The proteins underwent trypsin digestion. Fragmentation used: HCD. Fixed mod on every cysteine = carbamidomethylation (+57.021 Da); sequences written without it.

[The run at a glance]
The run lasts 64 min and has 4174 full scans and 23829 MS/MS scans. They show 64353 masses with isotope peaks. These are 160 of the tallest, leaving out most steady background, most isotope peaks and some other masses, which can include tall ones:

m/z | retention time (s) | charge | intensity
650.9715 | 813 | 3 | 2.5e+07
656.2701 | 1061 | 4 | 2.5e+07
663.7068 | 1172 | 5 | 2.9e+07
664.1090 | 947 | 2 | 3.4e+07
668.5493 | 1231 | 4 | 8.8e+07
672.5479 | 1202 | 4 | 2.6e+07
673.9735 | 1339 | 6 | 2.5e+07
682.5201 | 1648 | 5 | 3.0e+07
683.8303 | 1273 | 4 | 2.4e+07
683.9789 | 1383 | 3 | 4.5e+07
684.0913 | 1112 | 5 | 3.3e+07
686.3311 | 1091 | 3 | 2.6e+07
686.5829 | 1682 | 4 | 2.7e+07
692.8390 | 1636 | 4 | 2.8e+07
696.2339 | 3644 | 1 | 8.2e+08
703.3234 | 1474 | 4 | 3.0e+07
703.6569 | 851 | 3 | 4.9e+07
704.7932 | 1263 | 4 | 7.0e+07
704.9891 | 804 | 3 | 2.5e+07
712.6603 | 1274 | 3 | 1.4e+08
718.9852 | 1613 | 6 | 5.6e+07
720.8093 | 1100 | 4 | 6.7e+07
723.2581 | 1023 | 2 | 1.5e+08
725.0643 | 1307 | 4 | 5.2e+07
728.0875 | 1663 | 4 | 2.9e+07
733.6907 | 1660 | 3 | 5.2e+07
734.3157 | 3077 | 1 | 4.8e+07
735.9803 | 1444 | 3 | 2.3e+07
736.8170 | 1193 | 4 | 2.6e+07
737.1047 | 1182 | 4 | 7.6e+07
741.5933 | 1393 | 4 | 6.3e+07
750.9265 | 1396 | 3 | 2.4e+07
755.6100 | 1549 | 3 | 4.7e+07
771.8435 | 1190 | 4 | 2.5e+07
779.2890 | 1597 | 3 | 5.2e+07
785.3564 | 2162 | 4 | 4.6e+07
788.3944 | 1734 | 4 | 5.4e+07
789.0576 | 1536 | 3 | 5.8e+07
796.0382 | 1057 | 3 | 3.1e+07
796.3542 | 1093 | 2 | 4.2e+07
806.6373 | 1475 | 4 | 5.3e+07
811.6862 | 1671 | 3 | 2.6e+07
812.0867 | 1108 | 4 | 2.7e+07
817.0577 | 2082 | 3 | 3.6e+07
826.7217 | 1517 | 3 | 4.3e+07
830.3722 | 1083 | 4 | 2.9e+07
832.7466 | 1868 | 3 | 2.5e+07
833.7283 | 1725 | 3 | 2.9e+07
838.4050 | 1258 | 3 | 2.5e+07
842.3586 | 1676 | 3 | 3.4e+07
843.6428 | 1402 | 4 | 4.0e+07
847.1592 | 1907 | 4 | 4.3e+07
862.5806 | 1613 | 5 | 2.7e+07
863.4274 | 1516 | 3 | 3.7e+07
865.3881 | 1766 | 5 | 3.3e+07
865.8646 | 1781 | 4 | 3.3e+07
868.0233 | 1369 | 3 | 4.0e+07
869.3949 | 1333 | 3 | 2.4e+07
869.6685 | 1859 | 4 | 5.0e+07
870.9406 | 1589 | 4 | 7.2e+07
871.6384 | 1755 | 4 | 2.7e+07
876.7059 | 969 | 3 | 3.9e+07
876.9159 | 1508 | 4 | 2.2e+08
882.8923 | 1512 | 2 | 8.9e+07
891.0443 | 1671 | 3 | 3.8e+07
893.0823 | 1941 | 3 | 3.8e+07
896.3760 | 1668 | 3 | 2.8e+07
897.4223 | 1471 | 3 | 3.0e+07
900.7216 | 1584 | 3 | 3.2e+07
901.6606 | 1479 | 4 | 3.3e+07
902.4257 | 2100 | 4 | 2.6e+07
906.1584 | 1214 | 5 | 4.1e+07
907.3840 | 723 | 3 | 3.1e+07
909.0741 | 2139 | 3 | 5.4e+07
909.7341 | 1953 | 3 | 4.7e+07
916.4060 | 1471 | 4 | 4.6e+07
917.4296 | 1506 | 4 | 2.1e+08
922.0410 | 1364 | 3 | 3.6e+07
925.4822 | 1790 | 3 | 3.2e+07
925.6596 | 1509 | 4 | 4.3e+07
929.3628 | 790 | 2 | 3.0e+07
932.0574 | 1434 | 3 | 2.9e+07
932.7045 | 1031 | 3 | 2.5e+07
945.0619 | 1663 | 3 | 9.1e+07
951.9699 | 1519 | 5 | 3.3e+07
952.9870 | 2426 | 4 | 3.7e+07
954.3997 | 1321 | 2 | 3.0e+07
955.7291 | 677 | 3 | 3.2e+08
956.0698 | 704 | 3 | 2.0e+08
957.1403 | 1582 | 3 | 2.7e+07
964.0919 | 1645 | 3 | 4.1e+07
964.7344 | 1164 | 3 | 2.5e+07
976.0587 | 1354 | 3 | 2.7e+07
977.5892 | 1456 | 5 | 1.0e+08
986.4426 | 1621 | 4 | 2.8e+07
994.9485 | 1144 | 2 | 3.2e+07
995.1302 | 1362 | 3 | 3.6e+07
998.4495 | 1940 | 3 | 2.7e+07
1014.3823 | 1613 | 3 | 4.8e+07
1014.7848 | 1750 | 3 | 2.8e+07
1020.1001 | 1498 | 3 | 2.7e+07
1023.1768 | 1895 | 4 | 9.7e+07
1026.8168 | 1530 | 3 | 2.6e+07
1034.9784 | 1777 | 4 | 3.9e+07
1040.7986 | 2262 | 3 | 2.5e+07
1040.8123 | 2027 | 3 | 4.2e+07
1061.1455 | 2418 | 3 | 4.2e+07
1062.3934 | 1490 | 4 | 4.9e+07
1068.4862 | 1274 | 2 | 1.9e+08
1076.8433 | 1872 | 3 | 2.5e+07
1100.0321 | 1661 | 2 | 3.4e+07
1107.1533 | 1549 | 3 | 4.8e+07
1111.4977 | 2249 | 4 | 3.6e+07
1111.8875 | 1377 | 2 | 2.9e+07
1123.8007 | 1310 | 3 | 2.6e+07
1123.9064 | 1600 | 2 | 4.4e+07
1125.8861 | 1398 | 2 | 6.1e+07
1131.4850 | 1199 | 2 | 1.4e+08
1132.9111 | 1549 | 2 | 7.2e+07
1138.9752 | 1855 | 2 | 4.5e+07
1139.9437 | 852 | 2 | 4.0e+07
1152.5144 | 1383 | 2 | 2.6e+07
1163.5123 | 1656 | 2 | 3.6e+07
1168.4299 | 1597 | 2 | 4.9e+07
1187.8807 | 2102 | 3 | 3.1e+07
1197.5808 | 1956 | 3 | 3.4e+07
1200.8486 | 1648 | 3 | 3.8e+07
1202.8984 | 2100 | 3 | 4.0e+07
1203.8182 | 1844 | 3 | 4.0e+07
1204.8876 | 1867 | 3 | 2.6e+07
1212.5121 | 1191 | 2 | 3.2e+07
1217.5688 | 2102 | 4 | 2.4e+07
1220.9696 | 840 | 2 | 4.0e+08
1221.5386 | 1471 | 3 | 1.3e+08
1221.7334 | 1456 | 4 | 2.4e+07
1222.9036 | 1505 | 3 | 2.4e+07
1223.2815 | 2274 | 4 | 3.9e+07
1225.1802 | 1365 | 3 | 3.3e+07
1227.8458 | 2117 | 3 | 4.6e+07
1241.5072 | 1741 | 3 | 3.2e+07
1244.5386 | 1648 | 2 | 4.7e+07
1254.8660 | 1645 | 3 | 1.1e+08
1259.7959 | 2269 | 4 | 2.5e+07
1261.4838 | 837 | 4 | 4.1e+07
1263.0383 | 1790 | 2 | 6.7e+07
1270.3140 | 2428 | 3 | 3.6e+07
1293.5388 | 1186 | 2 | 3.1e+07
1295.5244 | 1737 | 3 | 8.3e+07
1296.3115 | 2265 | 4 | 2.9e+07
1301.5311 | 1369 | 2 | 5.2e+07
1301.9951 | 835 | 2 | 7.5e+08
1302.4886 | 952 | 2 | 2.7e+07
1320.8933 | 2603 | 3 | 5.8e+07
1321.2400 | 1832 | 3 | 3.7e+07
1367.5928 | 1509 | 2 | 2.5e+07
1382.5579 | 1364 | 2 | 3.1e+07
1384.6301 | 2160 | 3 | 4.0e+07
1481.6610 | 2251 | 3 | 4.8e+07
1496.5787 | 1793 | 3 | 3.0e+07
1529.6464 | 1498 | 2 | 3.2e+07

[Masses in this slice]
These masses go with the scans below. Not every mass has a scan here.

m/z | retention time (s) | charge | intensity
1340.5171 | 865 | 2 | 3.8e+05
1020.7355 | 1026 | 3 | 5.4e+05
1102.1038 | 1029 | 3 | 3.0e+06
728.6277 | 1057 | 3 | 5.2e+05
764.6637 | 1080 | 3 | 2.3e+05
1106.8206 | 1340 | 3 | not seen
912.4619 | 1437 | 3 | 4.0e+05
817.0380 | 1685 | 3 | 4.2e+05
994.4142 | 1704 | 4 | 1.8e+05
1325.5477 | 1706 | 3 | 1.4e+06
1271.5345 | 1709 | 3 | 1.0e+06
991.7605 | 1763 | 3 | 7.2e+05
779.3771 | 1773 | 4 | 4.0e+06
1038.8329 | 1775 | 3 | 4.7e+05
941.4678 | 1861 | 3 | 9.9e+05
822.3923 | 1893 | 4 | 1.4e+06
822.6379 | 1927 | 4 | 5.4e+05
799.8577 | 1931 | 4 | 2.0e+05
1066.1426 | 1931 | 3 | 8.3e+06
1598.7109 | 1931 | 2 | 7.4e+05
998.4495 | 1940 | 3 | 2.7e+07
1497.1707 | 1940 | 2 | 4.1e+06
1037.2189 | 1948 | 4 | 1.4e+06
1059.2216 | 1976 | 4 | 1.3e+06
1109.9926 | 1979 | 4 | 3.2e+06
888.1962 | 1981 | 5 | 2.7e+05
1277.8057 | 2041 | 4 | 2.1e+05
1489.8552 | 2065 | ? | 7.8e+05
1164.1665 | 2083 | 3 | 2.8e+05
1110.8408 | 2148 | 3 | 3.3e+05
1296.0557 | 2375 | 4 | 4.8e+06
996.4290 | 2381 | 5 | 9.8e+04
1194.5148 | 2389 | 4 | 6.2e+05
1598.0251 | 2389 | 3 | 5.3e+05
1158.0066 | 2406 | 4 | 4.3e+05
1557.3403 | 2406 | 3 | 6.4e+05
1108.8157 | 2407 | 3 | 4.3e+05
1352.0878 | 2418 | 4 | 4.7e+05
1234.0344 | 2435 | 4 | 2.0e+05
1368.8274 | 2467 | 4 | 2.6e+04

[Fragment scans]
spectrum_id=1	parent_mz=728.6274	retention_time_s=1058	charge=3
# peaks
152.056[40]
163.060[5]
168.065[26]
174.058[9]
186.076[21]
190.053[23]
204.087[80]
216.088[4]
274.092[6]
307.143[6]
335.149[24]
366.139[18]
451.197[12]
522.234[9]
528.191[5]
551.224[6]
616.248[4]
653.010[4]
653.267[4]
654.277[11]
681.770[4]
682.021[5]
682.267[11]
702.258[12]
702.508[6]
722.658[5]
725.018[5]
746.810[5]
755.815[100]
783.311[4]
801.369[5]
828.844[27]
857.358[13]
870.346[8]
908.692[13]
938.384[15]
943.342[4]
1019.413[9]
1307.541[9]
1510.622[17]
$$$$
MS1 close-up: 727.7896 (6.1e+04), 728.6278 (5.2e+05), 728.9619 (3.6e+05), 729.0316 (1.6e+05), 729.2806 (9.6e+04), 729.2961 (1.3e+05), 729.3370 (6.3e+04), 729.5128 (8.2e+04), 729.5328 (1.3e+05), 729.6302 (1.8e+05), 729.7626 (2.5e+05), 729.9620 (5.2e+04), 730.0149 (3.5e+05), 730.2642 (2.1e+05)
Candidate sequences:
1. SNSSMHITDCR carrying about 876 Da of N-glycan of unsettled composition [0.90]
Peaks accounted for:
ion	m/z
HexNAc-2H2O	168.065
HexNAc-H2O	186.076
HexNAc	204.087
y2	335.149
HexHexNAc	366.139
Hex2HexNAc	528.191
y4	551.224
Y0++	654.277
Y1++	755.815
y6	801.369
Y1+Fuc++	828.844
Y2++	857.358
Y3++	938.384
Y4++	1019.413
Y0	1307.541
Y1	1510.622

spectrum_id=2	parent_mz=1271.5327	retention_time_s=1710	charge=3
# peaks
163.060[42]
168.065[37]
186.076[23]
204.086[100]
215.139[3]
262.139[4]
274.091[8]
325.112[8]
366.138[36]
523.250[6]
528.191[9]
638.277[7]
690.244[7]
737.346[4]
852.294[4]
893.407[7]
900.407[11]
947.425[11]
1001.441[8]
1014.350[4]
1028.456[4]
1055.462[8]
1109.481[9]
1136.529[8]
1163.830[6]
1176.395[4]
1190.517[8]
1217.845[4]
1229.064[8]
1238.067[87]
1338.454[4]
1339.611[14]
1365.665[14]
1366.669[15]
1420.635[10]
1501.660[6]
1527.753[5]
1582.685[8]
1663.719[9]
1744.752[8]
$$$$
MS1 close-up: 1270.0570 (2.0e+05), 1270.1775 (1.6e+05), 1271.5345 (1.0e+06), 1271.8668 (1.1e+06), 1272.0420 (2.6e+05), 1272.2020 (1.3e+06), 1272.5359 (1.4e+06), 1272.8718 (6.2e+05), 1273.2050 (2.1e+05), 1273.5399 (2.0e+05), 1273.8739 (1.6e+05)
Candidate sequences:
1. ELEGMAGNKNNTIYVDNFDK plus an N-glycan near 1541 Da; its composition is open [0.90]
Peaks accounted for:
ion	m/z
HexNAc-2H2O	168.065
HexNAc-H2O	186.076
HexNAc	204.086
a2	215.139
y2	262.139
HexHexNAc	366.138
y4	523.250
Hex2HexNAc	528.191
y5	638.277
y6	737.346
Y2+++	893.407
y7	900.407
Y3+++	947.425
Y4+++	1001.441
Y5+++	1055.462
Y0++	1136.529
Y1++	1238.067
Y2++	1339.611
Y3++	1420.635
Y4++	1501.660
Y5++	1582.685

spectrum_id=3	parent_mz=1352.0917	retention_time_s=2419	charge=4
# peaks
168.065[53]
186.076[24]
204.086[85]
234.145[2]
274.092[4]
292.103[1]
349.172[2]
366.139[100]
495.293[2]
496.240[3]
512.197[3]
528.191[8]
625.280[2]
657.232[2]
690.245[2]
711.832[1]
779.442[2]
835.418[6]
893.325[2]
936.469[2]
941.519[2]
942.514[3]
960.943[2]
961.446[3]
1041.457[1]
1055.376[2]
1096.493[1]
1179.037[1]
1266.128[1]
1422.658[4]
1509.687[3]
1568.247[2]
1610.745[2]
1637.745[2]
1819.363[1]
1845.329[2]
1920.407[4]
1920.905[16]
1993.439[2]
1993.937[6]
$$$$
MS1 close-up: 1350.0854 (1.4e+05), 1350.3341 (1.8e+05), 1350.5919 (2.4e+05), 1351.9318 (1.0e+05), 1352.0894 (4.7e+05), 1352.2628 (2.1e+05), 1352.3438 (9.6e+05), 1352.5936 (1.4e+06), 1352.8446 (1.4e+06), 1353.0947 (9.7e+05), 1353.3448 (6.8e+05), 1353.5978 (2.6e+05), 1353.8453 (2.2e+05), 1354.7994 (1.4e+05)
Candidate sequences:
1. ANTSQPGVLQGGAVYLCPWGASPTQCTPIEFDSK with an N-glycan of about 1769 Da, composition not settled [0.90]
Peaks accounted for:
ion	m/z
HexNAc-2H2O	168.065
HexNAc-H2O	186.076
HexNAc	204.086
y2	234.145
y3	349.172
HexHexNAc	366.139
internal-PGVLQ	495.293
y4	496.240
HexHexNAcFuc	512.197
Hex2HexNAc	528.191
y5	625.280
y12++	711.832
y7	835.418
y8	936.469
y17++	960.943
y17++ 13C	961.446
y9	1096.493
y20++	1179.037
y12	1422.658
y13	1509.687
y29++	1568.247
y15	1637.745
Y1++	1920.407
Y1++ 13C	1920.905
Y1+Fuc++	1993.439
Y1+Fuc++ 13C	1993.937

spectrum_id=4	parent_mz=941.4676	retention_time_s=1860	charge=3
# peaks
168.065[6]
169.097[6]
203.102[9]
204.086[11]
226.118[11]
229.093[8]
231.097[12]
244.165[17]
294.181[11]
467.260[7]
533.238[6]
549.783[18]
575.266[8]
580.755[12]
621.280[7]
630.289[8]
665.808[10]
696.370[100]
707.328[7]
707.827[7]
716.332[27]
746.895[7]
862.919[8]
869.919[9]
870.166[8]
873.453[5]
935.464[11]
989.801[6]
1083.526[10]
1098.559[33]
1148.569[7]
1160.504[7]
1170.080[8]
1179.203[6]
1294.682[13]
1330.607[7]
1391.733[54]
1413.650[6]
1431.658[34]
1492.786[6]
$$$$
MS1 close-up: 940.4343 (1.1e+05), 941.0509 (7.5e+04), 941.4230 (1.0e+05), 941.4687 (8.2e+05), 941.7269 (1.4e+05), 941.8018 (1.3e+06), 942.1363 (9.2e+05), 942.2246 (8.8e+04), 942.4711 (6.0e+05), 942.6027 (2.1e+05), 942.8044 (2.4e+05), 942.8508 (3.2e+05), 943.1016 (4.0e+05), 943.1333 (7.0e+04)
Candidate sequences:
1. TETKDPSSGQEVATPPVPQLQVCEPK [0.90]
Peaks accounted for:
ion	m/z
a2	203.102
internal-PQ	226.118
b2	231.097
y2	244.165
internal-PPV	294.181
internal-PQLQ	467.260
y4	533.238
y9++	549.783
b5	575.266
b11++	580.755
b12-H2O++	621.280
b12++	630.289
b13++	665.808
y12++	696.370
b14-H2O++	707.328
b14-H2O++ 13C	707.827
b14++	716.332
y13++	746.895
b17++	862.919
y7	873.453
prec-H2O+++	935.464
y9	1098.559
b11	1160.504
y11	1294.682
b13	1330.607
y12	1391.733
b14-H2O	1413.650
b14	1431.658
y13	1492.786

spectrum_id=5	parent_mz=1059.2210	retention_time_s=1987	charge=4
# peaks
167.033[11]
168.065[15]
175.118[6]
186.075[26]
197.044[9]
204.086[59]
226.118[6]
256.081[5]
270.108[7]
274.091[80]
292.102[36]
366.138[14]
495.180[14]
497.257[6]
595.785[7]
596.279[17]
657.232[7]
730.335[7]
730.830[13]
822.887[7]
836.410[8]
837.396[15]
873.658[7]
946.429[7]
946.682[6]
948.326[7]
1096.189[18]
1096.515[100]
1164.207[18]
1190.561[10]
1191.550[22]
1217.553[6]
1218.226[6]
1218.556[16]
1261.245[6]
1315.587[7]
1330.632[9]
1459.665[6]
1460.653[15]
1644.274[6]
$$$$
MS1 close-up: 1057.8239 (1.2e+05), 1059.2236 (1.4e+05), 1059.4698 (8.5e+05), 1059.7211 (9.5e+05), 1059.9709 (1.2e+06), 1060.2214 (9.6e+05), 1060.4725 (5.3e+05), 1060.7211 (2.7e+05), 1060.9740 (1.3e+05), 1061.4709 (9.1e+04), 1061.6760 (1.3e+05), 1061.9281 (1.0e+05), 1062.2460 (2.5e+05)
Candidate sequences: no peptide assigned

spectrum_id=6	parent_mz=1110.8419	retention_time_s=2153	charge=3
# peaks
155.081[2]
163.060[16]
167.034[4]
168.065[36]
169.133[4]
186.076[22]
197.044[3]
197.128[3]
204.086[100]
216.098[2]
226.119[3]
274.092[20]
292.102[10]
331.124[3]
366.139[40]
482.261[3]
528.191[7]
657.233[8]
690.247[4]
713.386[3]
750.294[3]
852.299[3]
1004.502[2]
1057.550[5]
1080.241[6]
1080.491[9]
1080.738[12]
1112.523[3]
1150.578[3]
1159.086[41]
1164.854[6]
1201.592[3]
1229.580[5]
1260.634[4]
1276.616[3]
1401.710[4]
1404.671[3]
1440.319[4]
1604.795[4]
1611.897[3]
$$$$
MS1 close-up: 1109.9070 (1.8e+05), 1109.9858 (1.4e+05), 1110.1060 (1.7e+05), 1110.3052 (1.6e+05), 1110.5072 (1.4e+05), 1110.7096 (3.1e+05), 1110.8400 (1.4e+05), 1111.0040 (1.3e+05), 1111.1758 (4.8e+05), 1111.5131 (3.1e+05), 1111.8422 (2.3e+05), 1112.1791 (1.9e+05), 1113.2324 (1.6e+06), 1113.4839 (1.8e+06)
Candidate sequences: unknown

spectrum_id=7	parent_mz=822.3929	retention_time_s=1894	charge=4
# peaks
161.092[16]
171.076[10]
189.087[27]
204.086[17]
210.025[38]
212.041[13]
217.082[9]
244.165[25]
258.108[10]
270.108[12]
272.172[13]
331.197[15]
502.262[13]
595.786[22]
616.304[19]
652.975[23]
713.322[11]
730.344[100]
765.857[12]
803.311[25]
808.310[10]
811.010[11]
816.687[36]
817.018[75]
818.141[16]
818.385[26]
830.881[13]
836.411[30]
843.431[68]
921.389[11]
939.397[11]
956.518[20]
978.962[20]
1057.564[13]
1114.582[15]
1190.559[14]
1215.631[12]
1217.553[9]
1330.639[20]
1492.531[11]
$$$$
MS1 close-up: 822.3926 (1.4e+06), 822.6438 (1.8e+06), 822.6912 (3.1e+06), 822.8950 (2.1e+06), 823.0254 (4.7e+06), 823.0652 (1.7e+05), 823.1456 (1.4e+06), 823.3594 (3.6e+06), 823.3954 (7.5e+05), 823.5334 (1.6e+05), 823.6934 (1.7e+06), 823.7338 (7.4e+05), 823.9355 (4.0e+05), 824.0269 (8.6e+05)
Candidate sequences:
1. SEEEGSLKLEDLPTVEAPGDPQEPQNNAHR [0.60]
2. anything else [0.40]
Peaks accounted for:
ion	m/z
a2	189.087
b2	217.082
internal-PGD	270.108
y10++	595.786
y18+++	652.975
y13++	730.344
y14++	765.857
prec-NH3++++	818.141
prec-NH3++++ 13C	818.385
y7	836.411
y18++	978.962
y10	1190.559
b11	1217.553
b12	1330.639

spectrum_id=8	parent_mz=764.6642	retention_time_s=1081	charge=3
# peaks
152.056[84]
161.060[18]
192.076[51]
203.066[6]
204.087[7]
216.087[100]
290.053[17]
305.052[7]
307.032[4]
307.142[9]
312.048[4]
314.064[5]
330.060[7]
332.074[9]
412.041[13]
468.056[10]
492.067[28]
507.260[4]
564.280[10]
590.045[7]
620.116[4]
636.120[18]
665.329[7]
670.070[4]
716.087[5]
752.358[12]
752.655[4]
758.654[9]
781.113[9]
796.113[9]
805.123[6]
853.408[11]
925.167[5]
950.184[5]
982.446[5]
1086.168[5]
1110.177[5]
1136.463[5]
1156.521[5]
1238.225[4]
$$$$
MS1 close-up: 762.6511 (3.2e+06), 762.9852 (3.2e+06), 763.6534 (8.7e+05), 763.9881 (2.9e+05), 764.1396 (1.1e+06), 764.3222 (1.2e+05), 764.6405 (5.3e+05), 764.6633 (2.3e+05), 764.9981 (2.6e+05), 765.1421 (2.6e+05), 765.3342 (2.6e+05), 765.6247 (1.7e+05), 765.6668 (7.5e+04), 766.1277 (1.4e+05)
Candidate sequences:
1. DKTGTDSNSTESSETSTGSLCK [0.90]
Peaks accounted for:
ion	m/z
y2	307.142
y4	507.260
y5	564.280
y6	665.329
y7	752.358
prec-H2O+++	758.654
y8	853.408
y9	982.446
b11	1136.463
y11	1156.521

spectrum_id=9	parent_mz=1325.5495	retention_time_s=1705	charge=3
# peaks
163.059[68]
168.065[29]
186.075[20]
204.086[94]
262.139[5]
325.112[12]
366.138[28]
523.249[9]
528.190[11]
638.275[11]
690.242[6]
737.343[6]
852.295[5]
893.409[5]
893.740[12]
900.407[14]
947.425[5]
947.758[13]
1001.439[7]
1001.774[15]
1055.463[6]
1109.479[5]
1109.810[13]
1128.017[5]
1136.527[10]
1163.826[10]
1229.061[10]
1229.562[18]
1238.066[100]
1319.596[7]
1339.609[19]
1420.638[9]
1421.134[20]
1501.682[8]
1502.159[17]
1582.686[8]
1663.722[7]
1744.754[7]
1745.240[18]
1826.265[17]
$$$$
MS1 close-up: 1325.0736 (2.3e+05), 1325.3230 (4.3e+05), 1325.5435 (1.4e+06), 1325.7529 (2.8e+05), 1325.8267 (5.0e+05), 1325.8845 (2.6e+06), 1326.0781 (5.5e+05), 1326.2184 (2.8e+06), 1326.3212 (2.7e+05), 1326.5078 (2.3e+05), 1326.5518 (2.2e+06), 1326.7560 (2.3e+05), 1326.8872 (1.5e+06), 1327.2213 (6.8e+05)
Candidate sequences:
1. ELEGMAGNKN[Glycan:HexNAc2Hex8]NTIYVDNFDK [0.90]
Peaks accounted for:
ion	m/z
HexNAc-2H2O	168.065
HexNAc-H2O	186.075
HexNAc	204.086
y2	262.139
HexHexNAc	366.138
y4	523.249
Hex2HexNAc	528.190
y5	638.275
y6	737.343
Y2+++	893.409
Y2+++ 13C	893.740
y7	900.407
Y3+++	947.425
Y3+++ 13C	947.758
Y4+++	1001.439
Y4+++ 13C	1001.774
Y5+++	1055.463
Y0++	1136.527
Y1++	1238.066
Y2++	1339.609
Y3++	1420.638
Y3++ 13C	1421.134
Y5++	1582.686

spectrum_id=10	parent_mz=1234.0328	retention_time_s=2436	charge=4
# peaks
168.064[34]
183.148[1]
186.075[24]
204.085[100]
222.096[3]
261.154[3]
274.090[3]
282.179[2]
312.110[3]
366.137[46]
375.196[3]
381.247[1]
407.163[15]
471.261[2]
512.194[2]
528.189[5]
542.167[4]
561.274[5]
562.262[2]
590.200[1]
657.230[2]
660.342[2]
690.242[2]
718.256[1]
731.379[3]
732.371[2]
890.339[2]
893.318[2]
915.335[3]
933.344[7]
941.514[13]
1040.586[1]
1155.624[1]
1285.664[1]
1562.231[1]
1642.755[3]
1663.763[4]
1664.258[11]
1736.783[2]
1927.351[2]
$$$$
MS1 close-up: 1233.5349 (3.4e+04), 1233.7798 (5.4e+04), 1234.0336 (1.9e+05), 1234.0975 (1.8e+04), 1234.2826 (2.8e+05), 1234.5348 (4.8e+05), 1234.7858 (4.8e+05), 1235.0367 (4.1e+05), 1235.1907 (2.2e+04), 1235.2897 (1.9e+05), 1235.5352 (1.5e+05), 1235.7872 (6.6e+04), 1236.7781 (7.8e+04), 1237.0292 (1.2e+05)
Candidate sequences: none found

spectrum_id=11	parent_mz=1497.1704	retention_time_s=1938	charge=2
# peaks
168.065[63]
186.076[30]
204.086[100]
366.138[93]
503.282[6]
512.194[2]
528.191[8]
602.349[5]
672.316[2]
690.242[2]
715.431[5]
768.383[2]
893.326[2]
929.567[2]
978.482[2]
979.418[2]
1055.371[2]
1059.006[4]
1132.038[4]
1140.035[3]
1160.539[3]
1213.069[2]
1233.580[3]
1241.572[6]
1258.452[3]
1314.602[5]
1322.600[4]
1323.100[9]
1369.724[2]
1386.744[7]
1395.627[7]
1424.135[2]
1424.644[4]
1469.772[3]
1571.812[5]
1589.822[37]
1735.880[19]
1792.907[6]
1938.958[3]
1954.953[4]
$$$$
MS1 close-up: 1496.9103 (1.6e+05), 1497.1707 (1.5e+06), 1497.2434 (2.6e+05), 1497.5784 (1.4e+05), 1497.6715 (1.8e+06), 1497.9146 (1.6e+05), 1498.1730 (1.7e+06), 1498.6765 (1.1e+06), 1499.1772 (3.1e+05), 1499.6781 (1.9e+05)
Candidate sequences:
1. EVN[Glycan:HexNAc4Hex4Fuc1]DTLLVNELK [0.90]
Peaks accounted for:
ion	m/z
HexNAc-2H2O	168.065
HexNAc-H2O	186.076
HexNAc	204.086
HexHexNAc	366.138
y4	503.282
HexHexNAcFuc	512.194
Hex2HexNAc	528.191
y5	602.349
b6	672.316
y6	715.431
b7-NH3	768.383
y8	929.567
Y4++	1059.006
Y5++	1140.035
Y0	1386.744
Y1	1589.822
Y1+Fuc	1735.880
Y2	1792.907
Y2+Fuc	1938.958
Y3	1954.953

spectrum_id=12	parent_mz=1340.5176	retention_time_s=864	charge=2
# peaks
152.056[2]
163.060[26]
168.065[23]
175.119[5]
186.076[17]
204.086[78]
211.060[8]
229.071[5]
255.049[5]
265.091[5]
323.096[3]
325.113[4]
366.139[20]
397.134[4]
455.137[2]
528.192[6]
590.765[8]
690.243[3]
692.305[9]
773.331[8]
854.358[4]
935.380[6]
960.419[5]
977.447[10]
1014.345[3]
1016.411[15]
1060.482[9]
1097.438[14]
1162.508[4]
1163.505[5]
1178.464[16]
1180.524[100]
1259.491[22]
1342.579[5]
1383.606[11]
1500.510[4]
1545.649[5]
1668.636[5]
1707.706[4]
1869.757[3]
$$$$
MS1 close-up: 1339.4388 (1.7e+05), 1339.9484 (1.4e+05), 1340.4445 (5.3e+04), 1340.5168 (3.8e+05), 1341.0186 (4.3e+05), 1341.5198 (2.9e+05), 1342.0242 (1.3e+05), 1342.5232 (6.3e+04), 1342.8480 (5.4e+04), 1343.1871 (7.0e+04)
Candidate sequences: unknown

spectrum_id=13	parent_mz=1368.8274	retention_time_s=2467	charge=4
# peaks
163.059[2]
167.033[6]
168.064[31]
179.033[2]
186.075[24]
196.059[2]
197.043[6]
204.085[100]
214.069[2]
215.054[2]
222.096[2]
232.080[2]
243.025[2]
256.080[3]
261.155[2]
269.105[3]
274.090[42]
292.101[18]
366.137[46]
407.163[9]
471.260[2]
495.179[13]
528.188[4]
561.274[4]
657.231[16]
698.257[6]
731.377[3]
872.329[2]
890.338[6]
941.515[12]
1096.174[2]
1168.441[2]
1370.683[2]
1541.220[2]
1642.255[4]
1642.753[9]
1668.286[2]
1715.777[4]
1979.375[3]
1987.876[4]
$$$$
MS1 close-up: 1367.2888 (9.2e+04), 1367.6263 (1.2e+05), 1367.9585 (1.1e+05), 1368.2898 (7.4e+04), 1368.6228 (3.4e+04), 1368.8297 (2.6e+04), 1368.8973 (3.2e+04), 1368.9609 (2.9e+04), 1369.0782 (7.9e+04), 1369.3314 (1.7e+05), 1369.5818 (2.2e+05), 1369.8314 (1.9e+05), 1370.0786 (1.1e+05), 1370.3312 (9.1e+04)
Candidate sequences: unidentified

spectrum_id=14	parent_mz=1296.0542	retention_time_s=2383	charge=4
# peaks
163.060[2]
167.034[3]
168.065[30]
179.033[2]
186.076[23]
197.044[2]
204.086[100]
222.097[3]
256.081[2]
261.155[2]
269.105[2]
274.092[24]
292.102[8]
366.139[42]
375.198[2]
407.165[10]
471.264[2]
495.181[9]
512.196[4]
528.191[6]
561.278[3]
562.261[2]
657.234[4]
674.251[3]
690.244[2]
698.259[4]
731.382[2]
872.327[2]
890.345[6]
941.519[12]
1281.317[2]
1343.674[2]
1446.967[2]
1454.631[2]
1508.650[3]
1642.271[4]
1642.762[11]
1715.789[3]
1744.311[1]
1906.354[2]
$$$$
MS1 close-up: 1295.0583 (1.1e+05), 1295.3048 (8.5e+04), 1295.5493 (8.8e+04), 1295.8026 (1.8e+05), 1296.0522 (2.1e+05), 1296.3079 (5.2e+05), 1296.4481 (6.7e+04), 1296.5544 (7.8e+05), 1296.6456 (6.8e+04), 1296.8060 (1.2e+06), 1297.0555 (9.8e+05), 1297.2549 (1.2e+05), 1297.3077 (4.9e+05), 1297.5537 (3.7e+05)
Candidate sequences: no peptide assigned

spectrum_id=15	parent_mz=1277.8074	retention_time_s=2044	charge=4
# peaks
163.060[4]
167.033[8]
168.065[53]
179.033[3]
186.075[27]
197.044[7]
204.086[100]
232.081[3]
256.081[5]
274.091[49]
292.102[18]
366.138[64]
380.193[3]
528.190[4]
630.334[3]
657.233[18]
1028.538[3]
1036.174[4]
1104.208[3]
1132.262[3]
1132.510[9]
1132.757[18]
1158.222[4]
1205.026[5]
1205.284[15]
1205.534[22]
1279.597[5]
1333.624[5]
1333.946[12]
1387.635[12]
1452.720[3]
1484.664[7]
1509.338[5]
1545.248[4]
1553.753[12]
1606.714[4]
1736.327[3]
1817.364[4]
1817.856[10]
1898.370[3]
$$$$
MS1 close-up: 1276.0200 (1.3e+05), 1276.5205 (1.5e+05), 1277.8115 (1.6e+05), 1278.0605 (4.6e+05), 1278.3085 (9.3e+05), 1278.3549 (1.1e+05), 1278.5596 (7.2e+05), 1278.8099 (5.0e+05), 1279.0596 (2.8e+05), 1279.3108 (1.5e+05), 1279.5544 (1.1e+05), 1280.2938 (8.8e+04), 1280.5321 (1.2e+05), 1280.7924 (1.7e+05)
Candidate sequences: no reliable match

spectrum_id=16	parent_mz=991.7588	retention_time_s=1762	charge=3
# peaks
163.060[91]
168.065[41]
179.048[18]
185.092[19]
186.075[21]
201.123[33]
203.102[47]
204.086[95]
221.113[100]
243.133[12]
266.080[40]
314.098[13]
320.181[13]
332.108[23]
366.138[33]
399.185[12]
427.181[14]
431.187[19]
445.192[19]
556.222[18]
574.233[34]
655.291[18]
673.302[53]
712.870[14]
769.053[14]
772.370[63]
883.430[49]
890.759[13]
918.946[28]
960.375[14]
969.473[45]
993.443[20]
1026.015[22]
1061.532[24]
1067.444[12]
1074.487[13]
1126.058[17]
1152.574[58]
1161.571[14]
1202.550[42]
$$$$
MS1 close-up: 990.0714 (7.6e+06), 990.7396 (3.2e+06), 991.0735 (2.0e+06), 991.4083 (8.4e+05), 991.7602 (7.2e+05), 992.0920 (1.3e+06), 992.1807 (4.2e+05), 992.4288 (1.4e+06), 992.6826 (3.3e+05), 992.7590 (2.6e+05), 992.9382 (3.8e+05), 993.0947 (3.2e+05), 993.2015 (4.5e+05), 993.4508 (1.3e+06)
Candidate sequences:
1. ESDLEVVSSQQPTTNCQSSCTEGEVTT [0.90]
Peaks accounted for:
ion	m/z
y2-H2O	203.102
y2	221.113
b3-H2O	314.098
y3	320.181
b3	332.108
b4-H2O	427.181
internal-SSQQ	431.187
b4	445.192
b5-H2O	556.222
b5	574.233
b6-H2O	655.291
b6	673.302
b7	772.370
b10	1074.487
b11	1202.550

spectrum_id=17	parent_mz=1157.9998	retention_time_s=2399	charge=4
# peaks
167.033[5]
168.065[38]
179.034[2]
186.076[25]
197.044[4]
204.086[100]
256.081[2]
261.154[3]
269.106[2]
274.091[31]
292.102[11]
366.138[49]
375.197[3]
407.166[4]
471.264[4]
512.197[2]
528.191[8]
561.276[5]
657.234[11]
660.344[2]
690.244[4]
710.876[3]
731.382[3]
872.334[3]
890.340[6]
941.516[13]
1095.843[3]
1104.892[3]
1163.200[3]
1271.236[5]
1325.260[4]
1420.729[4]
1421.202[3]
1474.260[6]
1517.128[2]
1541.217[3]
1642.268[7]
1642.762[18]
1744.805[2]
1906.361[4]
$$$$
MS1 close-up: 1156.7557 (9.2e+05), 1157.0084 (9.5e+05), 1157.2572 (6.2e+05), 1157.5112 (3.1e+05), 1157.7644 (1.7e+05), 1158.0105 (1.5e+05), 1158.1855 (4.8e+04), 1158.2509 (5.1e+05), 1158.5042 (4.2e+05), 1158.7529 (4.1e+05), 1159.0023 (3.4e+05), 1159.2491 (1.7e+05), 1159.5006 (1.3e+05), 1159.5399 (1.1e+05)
Candidate sequences: unassigned

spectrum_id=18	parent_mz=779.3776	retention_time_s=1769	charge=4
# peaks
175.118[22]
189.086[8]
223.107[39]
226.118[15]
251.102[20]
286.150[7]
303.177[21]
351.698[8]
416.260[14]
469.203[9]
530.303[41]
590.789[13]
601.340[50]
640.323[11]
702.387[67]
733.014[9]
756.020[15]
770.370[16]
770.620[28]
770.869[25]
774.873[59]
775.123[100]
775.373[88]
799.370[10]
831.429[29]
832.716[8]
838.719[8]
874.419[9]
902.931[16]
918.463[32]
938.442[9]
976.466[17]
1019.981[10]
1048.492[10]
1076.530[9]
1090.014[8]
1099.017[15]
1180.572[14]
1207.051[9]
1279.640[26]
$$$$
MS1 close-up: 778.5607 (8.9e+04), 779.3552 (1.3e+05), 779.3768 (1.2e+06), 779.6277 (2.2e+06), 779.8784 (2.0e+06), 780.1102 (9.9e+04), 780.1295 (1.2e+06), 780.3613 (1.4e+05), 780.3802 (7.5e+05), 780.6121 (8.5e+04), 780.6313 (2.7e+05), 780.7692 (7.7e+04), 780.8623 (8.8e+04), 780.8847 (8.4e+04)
Candidate sequences:
1. SYIEVSHGLGHVPQQN[Deamidated]GFSGTSETANIQR [0.95]
Peaks accounted for:
ion	m/z
y1	175.118
internal-TS	189.086
a2	223.107
internal-PQ	226.118
b2	251.102
y2-NH3	286.150
y2	303.177
y6++	351.698
y3	416.260
internal-PQQN[Deamidated]	469.203
y4	530.303
b11++	590.789
y5	601.340
b12++	640.323
y6	702.387
b21+++	733.014
prec-H2O++++	774.873
prec-NH3++++	775.123
prec-NH3++++ 13C	775.373
y7	831.429
b24+++	838.719
b16++	874.419
b17++	902.931
y8	918.463
b18++	976.466
b19++	1019.981
b20++	1048.492
y10	1076.530
b21-H2O++	1090.014
b21++	1099.017
b11	1180.572
b23++	1207.051
b12	1279.640

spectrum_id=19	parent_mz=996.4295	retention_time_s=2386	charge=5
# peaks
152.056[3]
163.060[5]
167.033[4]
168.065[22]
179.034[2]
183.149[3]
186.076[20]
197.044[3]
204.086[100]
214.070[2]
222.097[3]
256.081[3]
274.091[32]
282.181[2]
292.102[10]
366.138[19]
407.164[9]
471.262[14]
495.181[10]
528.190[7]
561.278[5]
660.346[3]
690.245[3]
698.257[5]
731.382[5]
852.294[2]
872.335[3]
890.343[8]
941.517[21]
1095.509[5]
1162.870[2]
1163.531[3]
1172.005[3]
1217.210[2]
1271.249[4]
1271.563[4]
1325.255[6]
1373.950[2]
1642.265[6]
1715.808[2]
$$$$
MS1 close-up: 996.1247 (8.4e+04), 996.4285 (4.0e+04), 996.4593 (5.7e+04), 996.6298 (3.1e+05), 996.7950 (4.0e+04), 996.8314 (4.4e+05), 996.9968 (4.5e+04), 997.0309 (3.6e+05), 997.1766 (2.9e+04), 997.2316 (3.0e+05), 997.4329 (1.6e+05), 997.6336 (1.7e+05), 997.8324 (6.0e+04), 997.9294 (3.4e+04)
Candidate sequences: unknown

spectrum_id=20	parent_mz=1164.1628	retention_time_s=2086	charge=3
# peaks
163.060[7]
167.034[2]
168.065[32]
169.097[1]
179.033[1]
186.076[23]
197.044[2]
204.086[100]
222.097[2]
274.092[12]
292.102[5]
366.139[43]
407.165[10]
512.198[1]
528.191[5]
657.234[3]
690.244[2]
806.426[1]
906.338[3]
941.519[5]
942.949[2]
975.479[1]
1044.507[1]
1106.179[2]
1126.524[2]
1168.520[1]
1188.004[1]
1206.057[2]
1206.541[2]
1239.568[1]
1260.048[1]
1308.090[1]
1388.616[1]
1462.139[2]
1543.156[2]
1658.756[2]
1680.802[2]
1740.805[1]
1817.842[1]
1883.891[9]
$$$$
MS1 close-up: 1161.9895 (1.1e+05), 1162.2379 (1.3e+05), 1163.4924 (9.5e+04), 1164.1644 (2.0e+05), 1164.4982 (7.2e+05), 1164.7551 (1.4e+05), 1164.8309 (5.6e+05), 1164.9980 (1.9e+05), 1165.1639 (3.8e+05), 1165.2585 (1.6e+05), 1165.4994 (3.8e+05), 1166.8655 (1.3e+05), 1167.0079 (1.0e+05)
Candidate sequences:
1. TLLNASCDNMLMGIK plus an N-glycan near 1810 Da; its composition is open [0.90]
Peaks accounted for:
ion	m/z
HexNAc-2H2O	168.065
HexNAc-H2O	186.076
HexNAc	204.086
HexHexNAc	366.139
HexHexNAcFuc	512.198
Hex2HexNAc	528.191
y7	806.426
y10	1168.520
Y4++	1206.057
y11	1239.568
Y0	1680.802
Y1	1883.891

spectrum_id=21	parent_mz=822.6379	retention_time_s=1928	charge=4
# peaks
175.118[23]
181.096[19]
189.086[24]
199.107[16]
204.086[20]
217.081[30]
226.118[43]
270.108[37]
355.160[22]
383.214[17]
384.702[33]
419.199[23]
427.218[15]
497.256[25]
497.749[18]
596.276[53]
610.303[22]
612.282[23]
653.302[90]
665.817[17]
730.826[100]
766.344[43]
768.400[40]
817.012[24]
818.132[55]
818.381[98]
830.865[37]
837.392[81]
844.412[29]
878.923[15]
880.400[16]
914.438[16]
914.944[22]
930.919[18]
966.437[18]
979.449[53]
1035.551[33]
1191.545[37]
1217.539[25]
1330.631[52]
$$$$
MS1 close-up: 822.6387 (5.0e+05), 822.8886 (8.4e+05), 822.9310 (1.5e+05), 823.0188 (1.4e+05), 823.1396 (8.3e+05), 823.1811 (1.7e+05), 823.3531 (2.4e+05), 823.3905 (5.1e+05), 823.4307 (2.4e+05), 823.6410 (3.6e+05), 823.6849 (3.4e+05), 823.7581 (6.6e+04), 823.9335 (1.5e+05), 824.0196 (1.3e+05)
Candidate sequences:
1. SEEEGSLKLEDLPTVEAPGDPQEPQN[Deamidated]NAHR [0.85]
2. SEEEGSLKLEDLPTVEAPGDPQEPQNN[Deamidated]AHR [0.10]
The doubt is over which residue is modified.
Fragments explained for the leading candidate:
ion	m/z
y1	175.118
internal-PT-H2O	181.096
a2	189.086
internal-PT	199.107
b2	217.081
internal-PQ	226.118
internal-PGD	270.108
internal-PQE	355.160
y3	383.214
y7++	419.199
internal-DLPT	427.218
y4	497.256
y10++	596.276
y5	612.282
y18+++	653.302
b12++	665.817
y13++	730.826
y14++	766.344
prec-H2O++++	818.132
prec-NH3++++	818.381
y15++	830.865
y7	837.392
b16++	878.923
y16++	880.400
b17++	914.438
b17++ 13C	914.944
y17++	930.919
y8	966.437
y18++	979.449
y10	1191.545
b11	1217.539
b12	1330.631

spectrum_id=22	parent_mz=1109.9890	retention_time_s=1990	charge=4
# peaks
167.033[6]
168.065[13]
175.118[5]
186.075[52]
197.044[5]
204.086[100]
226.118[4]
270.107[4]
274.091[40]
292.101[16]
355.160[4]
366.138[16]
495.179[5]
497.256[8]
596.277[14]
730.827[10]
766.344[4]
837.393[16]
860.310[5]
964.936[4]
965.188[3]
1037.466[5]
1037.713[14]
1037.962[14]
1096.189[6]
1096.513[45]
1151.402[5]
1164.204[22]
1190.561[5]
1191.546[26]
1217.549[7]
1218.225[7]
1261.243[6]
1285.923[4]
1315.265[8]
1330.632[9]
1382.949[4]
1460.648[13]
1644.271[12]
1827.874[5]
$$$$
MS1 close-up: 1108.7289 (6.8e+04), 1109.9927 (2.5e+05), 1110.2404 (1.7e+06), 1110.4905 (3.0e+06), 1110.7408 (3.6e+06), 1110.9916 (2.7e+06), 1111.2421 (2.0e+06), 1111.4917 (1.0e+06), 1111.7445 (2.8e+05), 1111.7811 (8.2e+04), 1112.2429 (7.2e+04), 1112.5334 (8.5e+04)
Candidate sequences: unknown

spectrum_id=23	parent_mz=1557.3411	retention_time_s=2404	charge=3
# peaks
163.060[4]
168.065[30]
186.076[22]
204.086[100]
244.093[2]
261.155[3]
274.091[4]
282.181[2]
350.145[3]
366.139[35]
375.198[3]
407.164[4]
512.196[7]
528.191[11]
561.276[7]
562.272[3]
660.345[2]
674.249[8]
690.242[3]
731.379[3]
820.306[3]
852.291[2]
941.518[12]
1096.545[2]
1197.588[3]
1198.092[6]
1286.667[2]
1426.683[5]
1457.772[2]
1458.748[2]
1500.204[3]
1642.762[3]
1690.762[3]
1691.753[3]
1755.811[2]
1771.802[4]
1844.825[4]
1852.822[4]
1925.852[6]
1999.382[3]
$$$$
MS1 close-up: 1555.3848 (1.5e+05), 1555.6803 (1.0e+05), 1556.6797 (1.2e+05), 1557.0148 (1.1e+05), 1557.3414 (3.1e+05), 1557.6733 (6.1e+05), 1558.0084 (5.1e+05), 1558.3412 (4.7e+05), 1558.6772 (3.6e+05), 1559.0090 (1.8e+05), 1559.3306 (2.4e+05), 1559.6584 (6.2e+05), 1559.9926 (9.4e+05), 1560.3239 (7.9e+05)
Candidate sequences: no peptide assigned

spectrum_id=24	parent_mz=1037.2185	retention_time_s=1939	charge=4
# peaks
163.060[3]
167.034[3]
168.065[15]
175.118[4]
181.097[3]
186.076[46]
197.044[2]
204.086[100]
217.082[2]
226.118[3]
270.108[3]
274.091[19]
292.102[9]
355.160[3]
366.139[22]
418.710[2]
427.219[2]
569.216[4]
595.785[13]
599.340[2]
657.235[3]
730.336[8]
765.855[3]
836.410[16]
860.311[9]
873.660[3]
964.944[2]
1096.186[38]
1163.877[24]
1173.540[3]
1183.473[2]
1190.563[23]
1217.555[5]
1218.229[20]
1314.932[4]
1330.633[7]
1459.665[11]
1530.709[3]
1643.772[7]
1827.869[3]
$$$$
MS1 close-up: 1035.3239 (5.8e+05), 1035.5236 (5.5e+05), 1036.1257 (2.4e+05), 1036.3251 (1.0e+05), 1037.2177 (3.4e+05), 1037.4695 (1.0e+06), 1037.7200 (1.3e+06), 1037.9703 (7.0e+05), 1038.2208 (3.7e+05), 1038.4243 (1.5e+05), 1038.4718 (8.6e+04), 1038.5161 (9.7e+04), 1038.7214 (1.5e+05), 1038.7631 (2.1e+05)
Candidate sequences: unidentified

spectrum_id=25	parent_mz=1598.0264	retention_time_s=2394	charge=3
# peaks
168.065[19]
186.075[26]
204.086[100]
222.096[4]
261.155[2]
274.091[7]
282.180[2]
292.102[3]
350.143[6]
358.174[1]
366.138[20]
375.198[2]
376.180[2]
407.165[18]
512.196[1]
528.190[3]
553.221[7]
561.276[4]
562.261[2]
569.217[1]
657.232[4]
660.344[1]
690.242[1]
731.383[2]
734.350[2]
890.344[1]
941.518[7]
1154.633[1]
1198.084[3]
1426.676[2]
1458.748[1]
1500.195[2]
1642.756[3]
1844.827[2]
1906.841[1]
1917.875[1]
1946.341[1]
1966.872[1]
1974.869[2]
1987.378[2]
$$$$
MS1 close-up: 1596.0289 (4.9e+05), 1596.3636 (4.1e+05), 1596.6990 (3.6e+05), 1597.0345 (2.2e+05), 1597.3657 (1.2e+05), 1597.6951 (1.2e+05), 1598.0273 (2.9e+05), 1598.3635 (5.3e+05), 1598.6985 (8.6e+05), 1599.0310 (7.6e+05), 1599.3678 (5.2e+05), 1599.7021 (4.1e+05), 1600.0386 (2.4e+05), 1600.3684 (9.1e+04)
Candidate sequences: unidentified

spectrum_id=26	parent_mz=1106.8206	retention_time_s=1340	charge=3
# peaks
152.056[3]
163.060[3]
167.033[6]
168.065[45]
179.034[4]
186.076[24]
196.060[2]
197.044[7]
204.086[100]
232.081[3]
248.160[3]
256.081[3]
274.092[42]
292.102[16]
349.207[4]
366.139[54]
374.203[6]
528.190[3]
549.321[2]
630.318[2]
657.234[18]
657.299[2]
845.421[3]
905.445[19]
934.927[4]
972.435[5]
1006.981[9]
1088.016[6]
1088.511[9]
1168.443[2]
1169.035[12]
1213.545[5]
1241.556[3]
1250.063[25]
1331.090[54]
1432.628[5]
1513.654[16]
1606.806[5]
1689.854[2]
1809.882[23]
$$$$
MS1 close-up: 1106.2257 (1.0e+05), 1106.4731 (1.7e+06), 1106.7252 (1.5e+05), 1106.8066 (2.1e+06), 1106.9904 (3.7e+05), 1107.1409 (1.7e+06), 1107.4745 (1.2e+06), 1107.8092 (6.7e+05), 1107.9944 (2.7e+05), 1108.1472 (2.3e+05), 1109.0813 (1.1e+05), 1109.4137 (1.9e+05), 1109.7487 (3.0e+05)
Candidate sequences:
1. FVEGSHNSTVSLTTK with an N-glycan of about 1712 Da, composition not settled [0.90]
Peaks accounted for:
ion	m/z
HexNAc-2H2O	168.065
HexNAc-H2O	186.076
HexNAc	204.086
y2	248.160
y3	349.207
HexHexNAc	366.139
Hex2HexNAc	528.190
y5	549.321
b6	657.299
Y1++	905.445
Y2++	1006.981
Y3++	1088.016
Y3++ 13C	1088.511
Y4++	1169.035
b12-NH3	1241.556
Y5++	1250.063
Y0	1606.806
Y1	1809.882

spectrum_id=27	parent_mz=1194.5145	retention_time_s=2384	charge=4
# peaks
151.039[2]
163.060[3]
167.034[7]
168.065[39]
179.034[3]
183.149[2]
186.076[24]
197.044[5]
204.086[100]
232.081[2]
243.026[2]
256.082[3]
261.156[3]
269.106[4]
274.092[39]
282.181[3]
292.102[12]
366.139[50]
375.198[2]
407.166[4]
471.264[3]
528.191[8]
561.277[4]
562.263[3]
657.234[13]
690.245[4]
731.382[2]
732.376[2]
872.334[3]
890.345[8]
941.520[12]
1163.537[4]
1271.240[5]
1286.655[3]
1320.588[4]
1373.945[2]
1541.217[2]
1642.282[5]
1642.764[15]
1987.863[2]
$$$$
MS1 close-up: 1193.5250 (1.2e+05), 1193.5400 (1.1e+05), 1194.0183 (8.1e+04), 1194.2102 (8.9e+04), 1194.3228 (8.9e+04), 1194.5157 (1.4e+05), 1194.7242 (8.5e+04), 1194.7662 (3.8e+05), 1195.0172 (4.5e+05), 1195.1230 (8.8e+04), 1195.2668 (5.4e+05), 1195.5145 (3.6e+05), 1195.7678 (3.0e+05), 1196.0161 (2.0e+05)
Candidate sequences: unknown

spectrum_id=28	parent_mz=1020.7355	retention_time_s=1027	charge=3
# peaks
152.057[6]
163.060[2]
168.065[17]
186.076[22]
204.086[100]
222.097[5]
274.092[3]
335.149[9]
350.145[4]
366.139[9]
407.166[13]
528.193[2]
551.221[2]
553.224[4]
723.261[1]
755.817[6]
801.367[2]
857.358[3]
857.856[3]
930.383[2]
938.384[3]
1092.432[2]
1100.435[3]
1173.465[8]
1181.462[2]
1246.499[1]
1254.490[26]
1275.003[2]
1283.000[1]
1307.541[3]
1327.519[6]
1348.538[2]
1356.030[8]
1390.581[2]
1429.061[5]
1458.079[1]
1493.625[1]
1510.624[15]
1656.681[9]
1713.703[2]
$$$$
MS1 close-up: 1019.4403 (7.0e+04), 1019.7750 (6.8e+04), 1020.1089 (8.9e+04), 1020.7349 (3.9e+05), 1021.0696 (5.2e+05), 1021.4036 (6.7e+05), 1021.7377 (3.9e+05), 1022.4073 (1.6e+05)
Candidate sequences:
1. SNSSMHITDCR, glycosylated (about 1753 Da of glycan, composition uncertain) [0.90]
Peaks accounted for:
ion	m/z
HexNAc-2H2O	168.065
HexNAc-H2O	186.076
HexNAc	204.086
y2	335.149
HexHexNAc	366.139
Hex2HexNAc	528.193
y4	551.221
Y1++	755.817
y6	801.367
Y2++	857.358
Y2++ 13C	857.856
Y2+Fuc++	930.383
Y3++	938.384
Y5++	1100.435
Y0	1307.541
Y1	1510.624
Y1+Fuc	1656.681
Y2	1713.703

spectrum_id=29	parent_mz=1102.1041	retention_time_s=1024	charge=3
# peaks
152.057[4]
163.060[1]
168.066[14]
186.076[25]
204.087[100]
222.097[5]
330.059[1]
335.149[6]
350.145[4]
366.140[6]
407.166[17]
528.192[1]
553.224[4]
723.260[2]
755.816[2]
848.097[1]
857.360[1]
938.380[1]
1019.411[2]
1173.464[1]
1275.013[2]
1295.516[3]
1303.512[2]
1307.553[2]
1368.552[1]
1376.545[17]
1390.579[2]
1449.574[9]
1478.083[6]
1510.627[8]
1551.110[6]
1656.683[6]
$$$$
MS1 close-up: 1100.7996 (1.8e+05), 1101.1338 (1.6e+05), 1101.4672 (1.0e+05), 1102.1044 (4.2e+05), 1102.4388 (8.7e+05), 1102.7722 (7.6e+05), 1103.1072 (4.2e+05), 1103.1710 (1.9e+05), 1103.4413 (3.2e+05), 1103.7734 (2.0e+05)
Candidate sequences: no reliable match

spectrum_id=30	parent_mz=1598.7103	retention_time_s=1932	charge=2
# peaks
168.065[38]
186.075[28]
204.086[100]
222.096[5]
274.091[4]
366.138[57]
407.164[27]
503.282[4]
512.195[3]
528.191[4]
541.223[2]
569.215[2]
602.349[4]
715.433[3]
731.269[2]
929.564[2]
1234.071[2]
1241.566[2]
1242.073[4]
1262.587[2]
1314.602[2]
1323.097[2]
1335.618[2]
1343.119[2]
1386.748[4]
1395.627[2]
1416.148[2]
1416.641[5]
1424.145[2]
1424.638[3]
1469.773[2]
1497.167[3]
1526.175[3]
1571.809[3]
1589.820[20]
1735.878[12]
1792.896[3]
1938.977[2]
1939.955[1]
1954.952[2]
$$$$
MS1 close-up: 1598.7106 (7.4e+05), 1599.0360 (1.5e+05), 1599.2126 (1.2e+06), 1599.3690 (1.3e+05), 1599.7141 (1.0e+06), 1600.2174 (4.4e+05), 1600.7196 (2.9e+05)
Candidate sequences:
1. EVNDTLLVNELK carrying about 1810 Da of N-glycan of unsettled composition [0.90]
Peaks accounted for:
ion	m/z
HexNAc-2H2O	168.065
HexNAc-H2O	186.075
HexNAc	204.086
HexHexNAc	366.138
y4	503.282
HexHexNAcFuc	512.195
Hex2HexNAc	528.191
b5-H2O	541.223
y5	602.349
y6	715.433
y8	929.564
Y0	1386.748
Y1	1589.820
Y1+Fuc	1735.878
Y2	1792.896
Y2+Fuc	1938.977
Y3	1954.952

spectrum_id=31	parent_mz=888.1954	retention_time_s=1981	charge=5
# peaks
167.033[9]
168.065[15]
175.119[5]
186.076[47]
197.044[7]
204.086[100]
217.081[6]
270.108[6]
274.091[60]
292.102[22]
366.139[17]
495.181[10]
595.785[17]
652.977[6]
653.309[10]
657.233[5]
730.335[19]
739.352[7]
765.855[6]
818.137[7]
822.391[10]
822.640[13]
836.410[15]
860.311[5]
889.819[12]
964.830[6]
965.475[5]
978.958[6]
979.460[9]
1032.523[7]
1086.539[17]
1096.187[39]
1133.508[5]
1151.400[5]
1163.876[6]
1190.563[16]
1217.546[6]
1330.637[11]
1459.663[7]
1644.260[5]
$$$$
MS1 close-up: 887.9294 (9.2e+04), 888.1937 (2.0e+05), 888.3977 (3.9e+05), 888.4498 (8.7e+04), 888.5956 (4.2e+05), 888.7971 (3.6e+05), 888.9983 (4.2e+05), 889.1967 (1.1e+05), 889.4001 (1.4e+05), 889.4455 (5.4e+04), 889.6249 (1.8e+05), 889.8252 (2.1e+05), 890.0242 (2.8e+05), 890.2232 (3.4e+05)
Candidate sequences: unidentified

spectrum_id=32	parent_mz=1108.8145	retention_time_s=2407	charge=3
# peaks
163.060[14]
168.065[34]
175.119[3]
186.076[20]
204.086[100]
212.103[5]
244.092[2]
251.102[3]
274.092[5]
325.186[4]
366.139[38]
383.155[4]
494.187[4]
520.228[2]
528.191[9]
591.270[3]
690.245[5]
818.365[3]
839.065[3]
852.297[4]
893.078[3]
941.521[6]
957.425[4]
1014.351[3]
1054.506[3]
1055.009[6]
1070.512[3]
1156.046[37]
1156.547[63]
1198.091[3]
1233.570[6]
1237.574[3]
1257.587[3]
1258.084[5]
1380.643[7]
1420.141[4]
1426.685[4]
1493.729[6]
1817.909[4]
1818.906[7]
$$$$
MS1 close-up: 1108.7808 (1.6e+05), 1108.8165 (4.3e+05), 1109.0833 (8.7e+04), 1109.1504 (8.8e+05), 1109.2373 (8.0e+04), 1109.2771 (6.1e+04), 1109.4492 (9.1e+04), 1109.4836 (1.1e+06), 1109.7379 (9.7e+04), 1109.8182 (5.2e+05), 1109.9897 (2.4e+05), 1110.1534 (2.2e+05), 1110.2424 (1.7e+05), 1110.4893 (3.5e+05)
Candidate sequences:
1. YSDQPNILFYLNTYSNR with an N-glycan of about 1216 Da, composition not settled [0.90]
Peaks accounted for:
ion	m/z
HexNAc-2H2O	168.065
y1	175.119
HexNAc-H2O	186.076
HexNAc	204.086
internal-PN	212.103
internal-DQ	244.092
b2	251.102
internal-PNI	325.186
HexHexNAc	366.139
b4	494.187
Hex2HexNAc	528.191
b7	818.365
Y0++	1054.506
Y0++ 13C	1055.009
Y1++	1156.046
Y1++ 13C	1156.547
Y2++	1257.587
Y2++ 13C	1258.084

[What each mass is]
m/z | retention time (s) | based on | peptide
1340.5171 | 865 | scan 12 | not assigned
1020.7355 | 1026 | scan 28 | SNSSMHITDCR carrying about 1753 Da of N-glycan of unsettled composition
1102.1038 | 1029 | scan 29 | not assigned
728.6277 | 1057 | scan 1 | SNSSMHITDCR plus an N-glycan near 876 Da; its composition is open
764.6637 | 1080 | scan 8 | DKTGTDSNSTESSETSTGSLCK
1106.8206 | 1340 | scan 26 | FVEGSHNSTVSLTTK, glycosylated (about 1712 Da of glycan, composition uncertain)
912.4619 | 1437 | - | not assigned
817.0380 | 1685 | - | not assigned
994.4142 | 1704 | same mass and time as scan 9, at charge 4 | ELEGMAGNKN[Glycan:HexNAc2Hex8]NTIYVDNFDK
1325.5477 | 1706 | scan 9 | ELEGMAGNKN[Glycan:HexNAc2Hex8]NTIYVDNFDK
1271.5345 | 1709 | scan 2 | ELEGMAGNKNNTIYVDNFDK, glycosylated (about 1541 Da of glycan, composition uncertain)
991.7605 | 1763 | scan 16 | ESDLEVVSSQQPTTNCQSSCTEGEVTT
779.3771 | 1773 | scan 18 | SYIEVSHGLGHVPQQN[Deamidated]GFSGTSETANIQR
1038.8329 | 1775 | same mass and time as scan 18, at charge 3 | SYIEVSHGLGHVPQQN[Deamidated]GFSGTSETANIQR
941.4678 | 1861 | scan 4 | TETKDPSSGQEVATPPVPQLQVCEPK
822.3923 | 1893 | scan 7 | SEEEGSLKLEDLPTVEAPGDPQEPQNNAHR (uncertain)
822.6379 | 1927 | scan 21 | SEEEGSLKLEDLPTVEAPGDPQEPQN[Deamidated]NAHR (site uncertain)
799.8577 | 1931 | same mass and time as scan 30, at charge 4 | EVNDTLLVNELK carrying about 1810 Da of N-glycan of unsettled composition
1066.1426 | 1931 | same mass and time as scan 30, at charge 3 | EVNDTLLVNELK carrying about 1810 Da of N-glycan of unsettled composition
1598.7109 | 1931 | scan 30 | EVNDTLLVNELK plus an N-glycan near 1810 Da; its composition is open
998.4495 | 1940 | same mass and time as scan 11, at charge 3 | EVN[Glycan:HexNAc4Hex4Fuc1]DTLLVNELK
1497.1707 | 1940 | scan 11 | EVN[Glycan:HexNAc4Hex4Fuc1]DTLLVNELK
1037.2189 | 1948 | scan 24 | not assigned
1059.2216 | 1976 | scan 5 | not assigned
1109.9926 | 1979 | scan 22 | not assigned
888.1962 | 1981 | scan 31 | not assigned
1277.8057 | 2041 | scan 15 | not assigned
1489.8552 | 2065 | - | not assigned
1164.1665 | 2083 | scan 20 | TLLNASCDNMLMGIK with an N-glycan of about 1810 Da, composition not settled
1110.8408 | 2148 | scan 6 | not assigned
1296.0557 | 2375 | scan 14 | not assigned
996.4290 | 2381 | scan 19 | not assigned
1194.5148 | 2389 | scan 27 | not assigned
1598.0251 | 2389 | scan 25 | not assigned
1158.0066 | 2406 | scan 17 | not assigned
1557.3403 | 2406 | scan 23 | not assigned
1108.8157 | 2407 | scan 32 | YSDQPNILFYLNTYSNR, glycosylated (about 1216 Da of glycan, composition uncertain)
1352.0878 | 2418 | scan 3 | ANTSQPGVLQGGAVYLCPWGASPTQCTPIEFDSK, glycosylated (about 1769 Da of glycan, composition uncertain)
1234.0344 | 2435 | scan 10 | not assigned
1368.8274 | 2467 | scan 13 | not assigned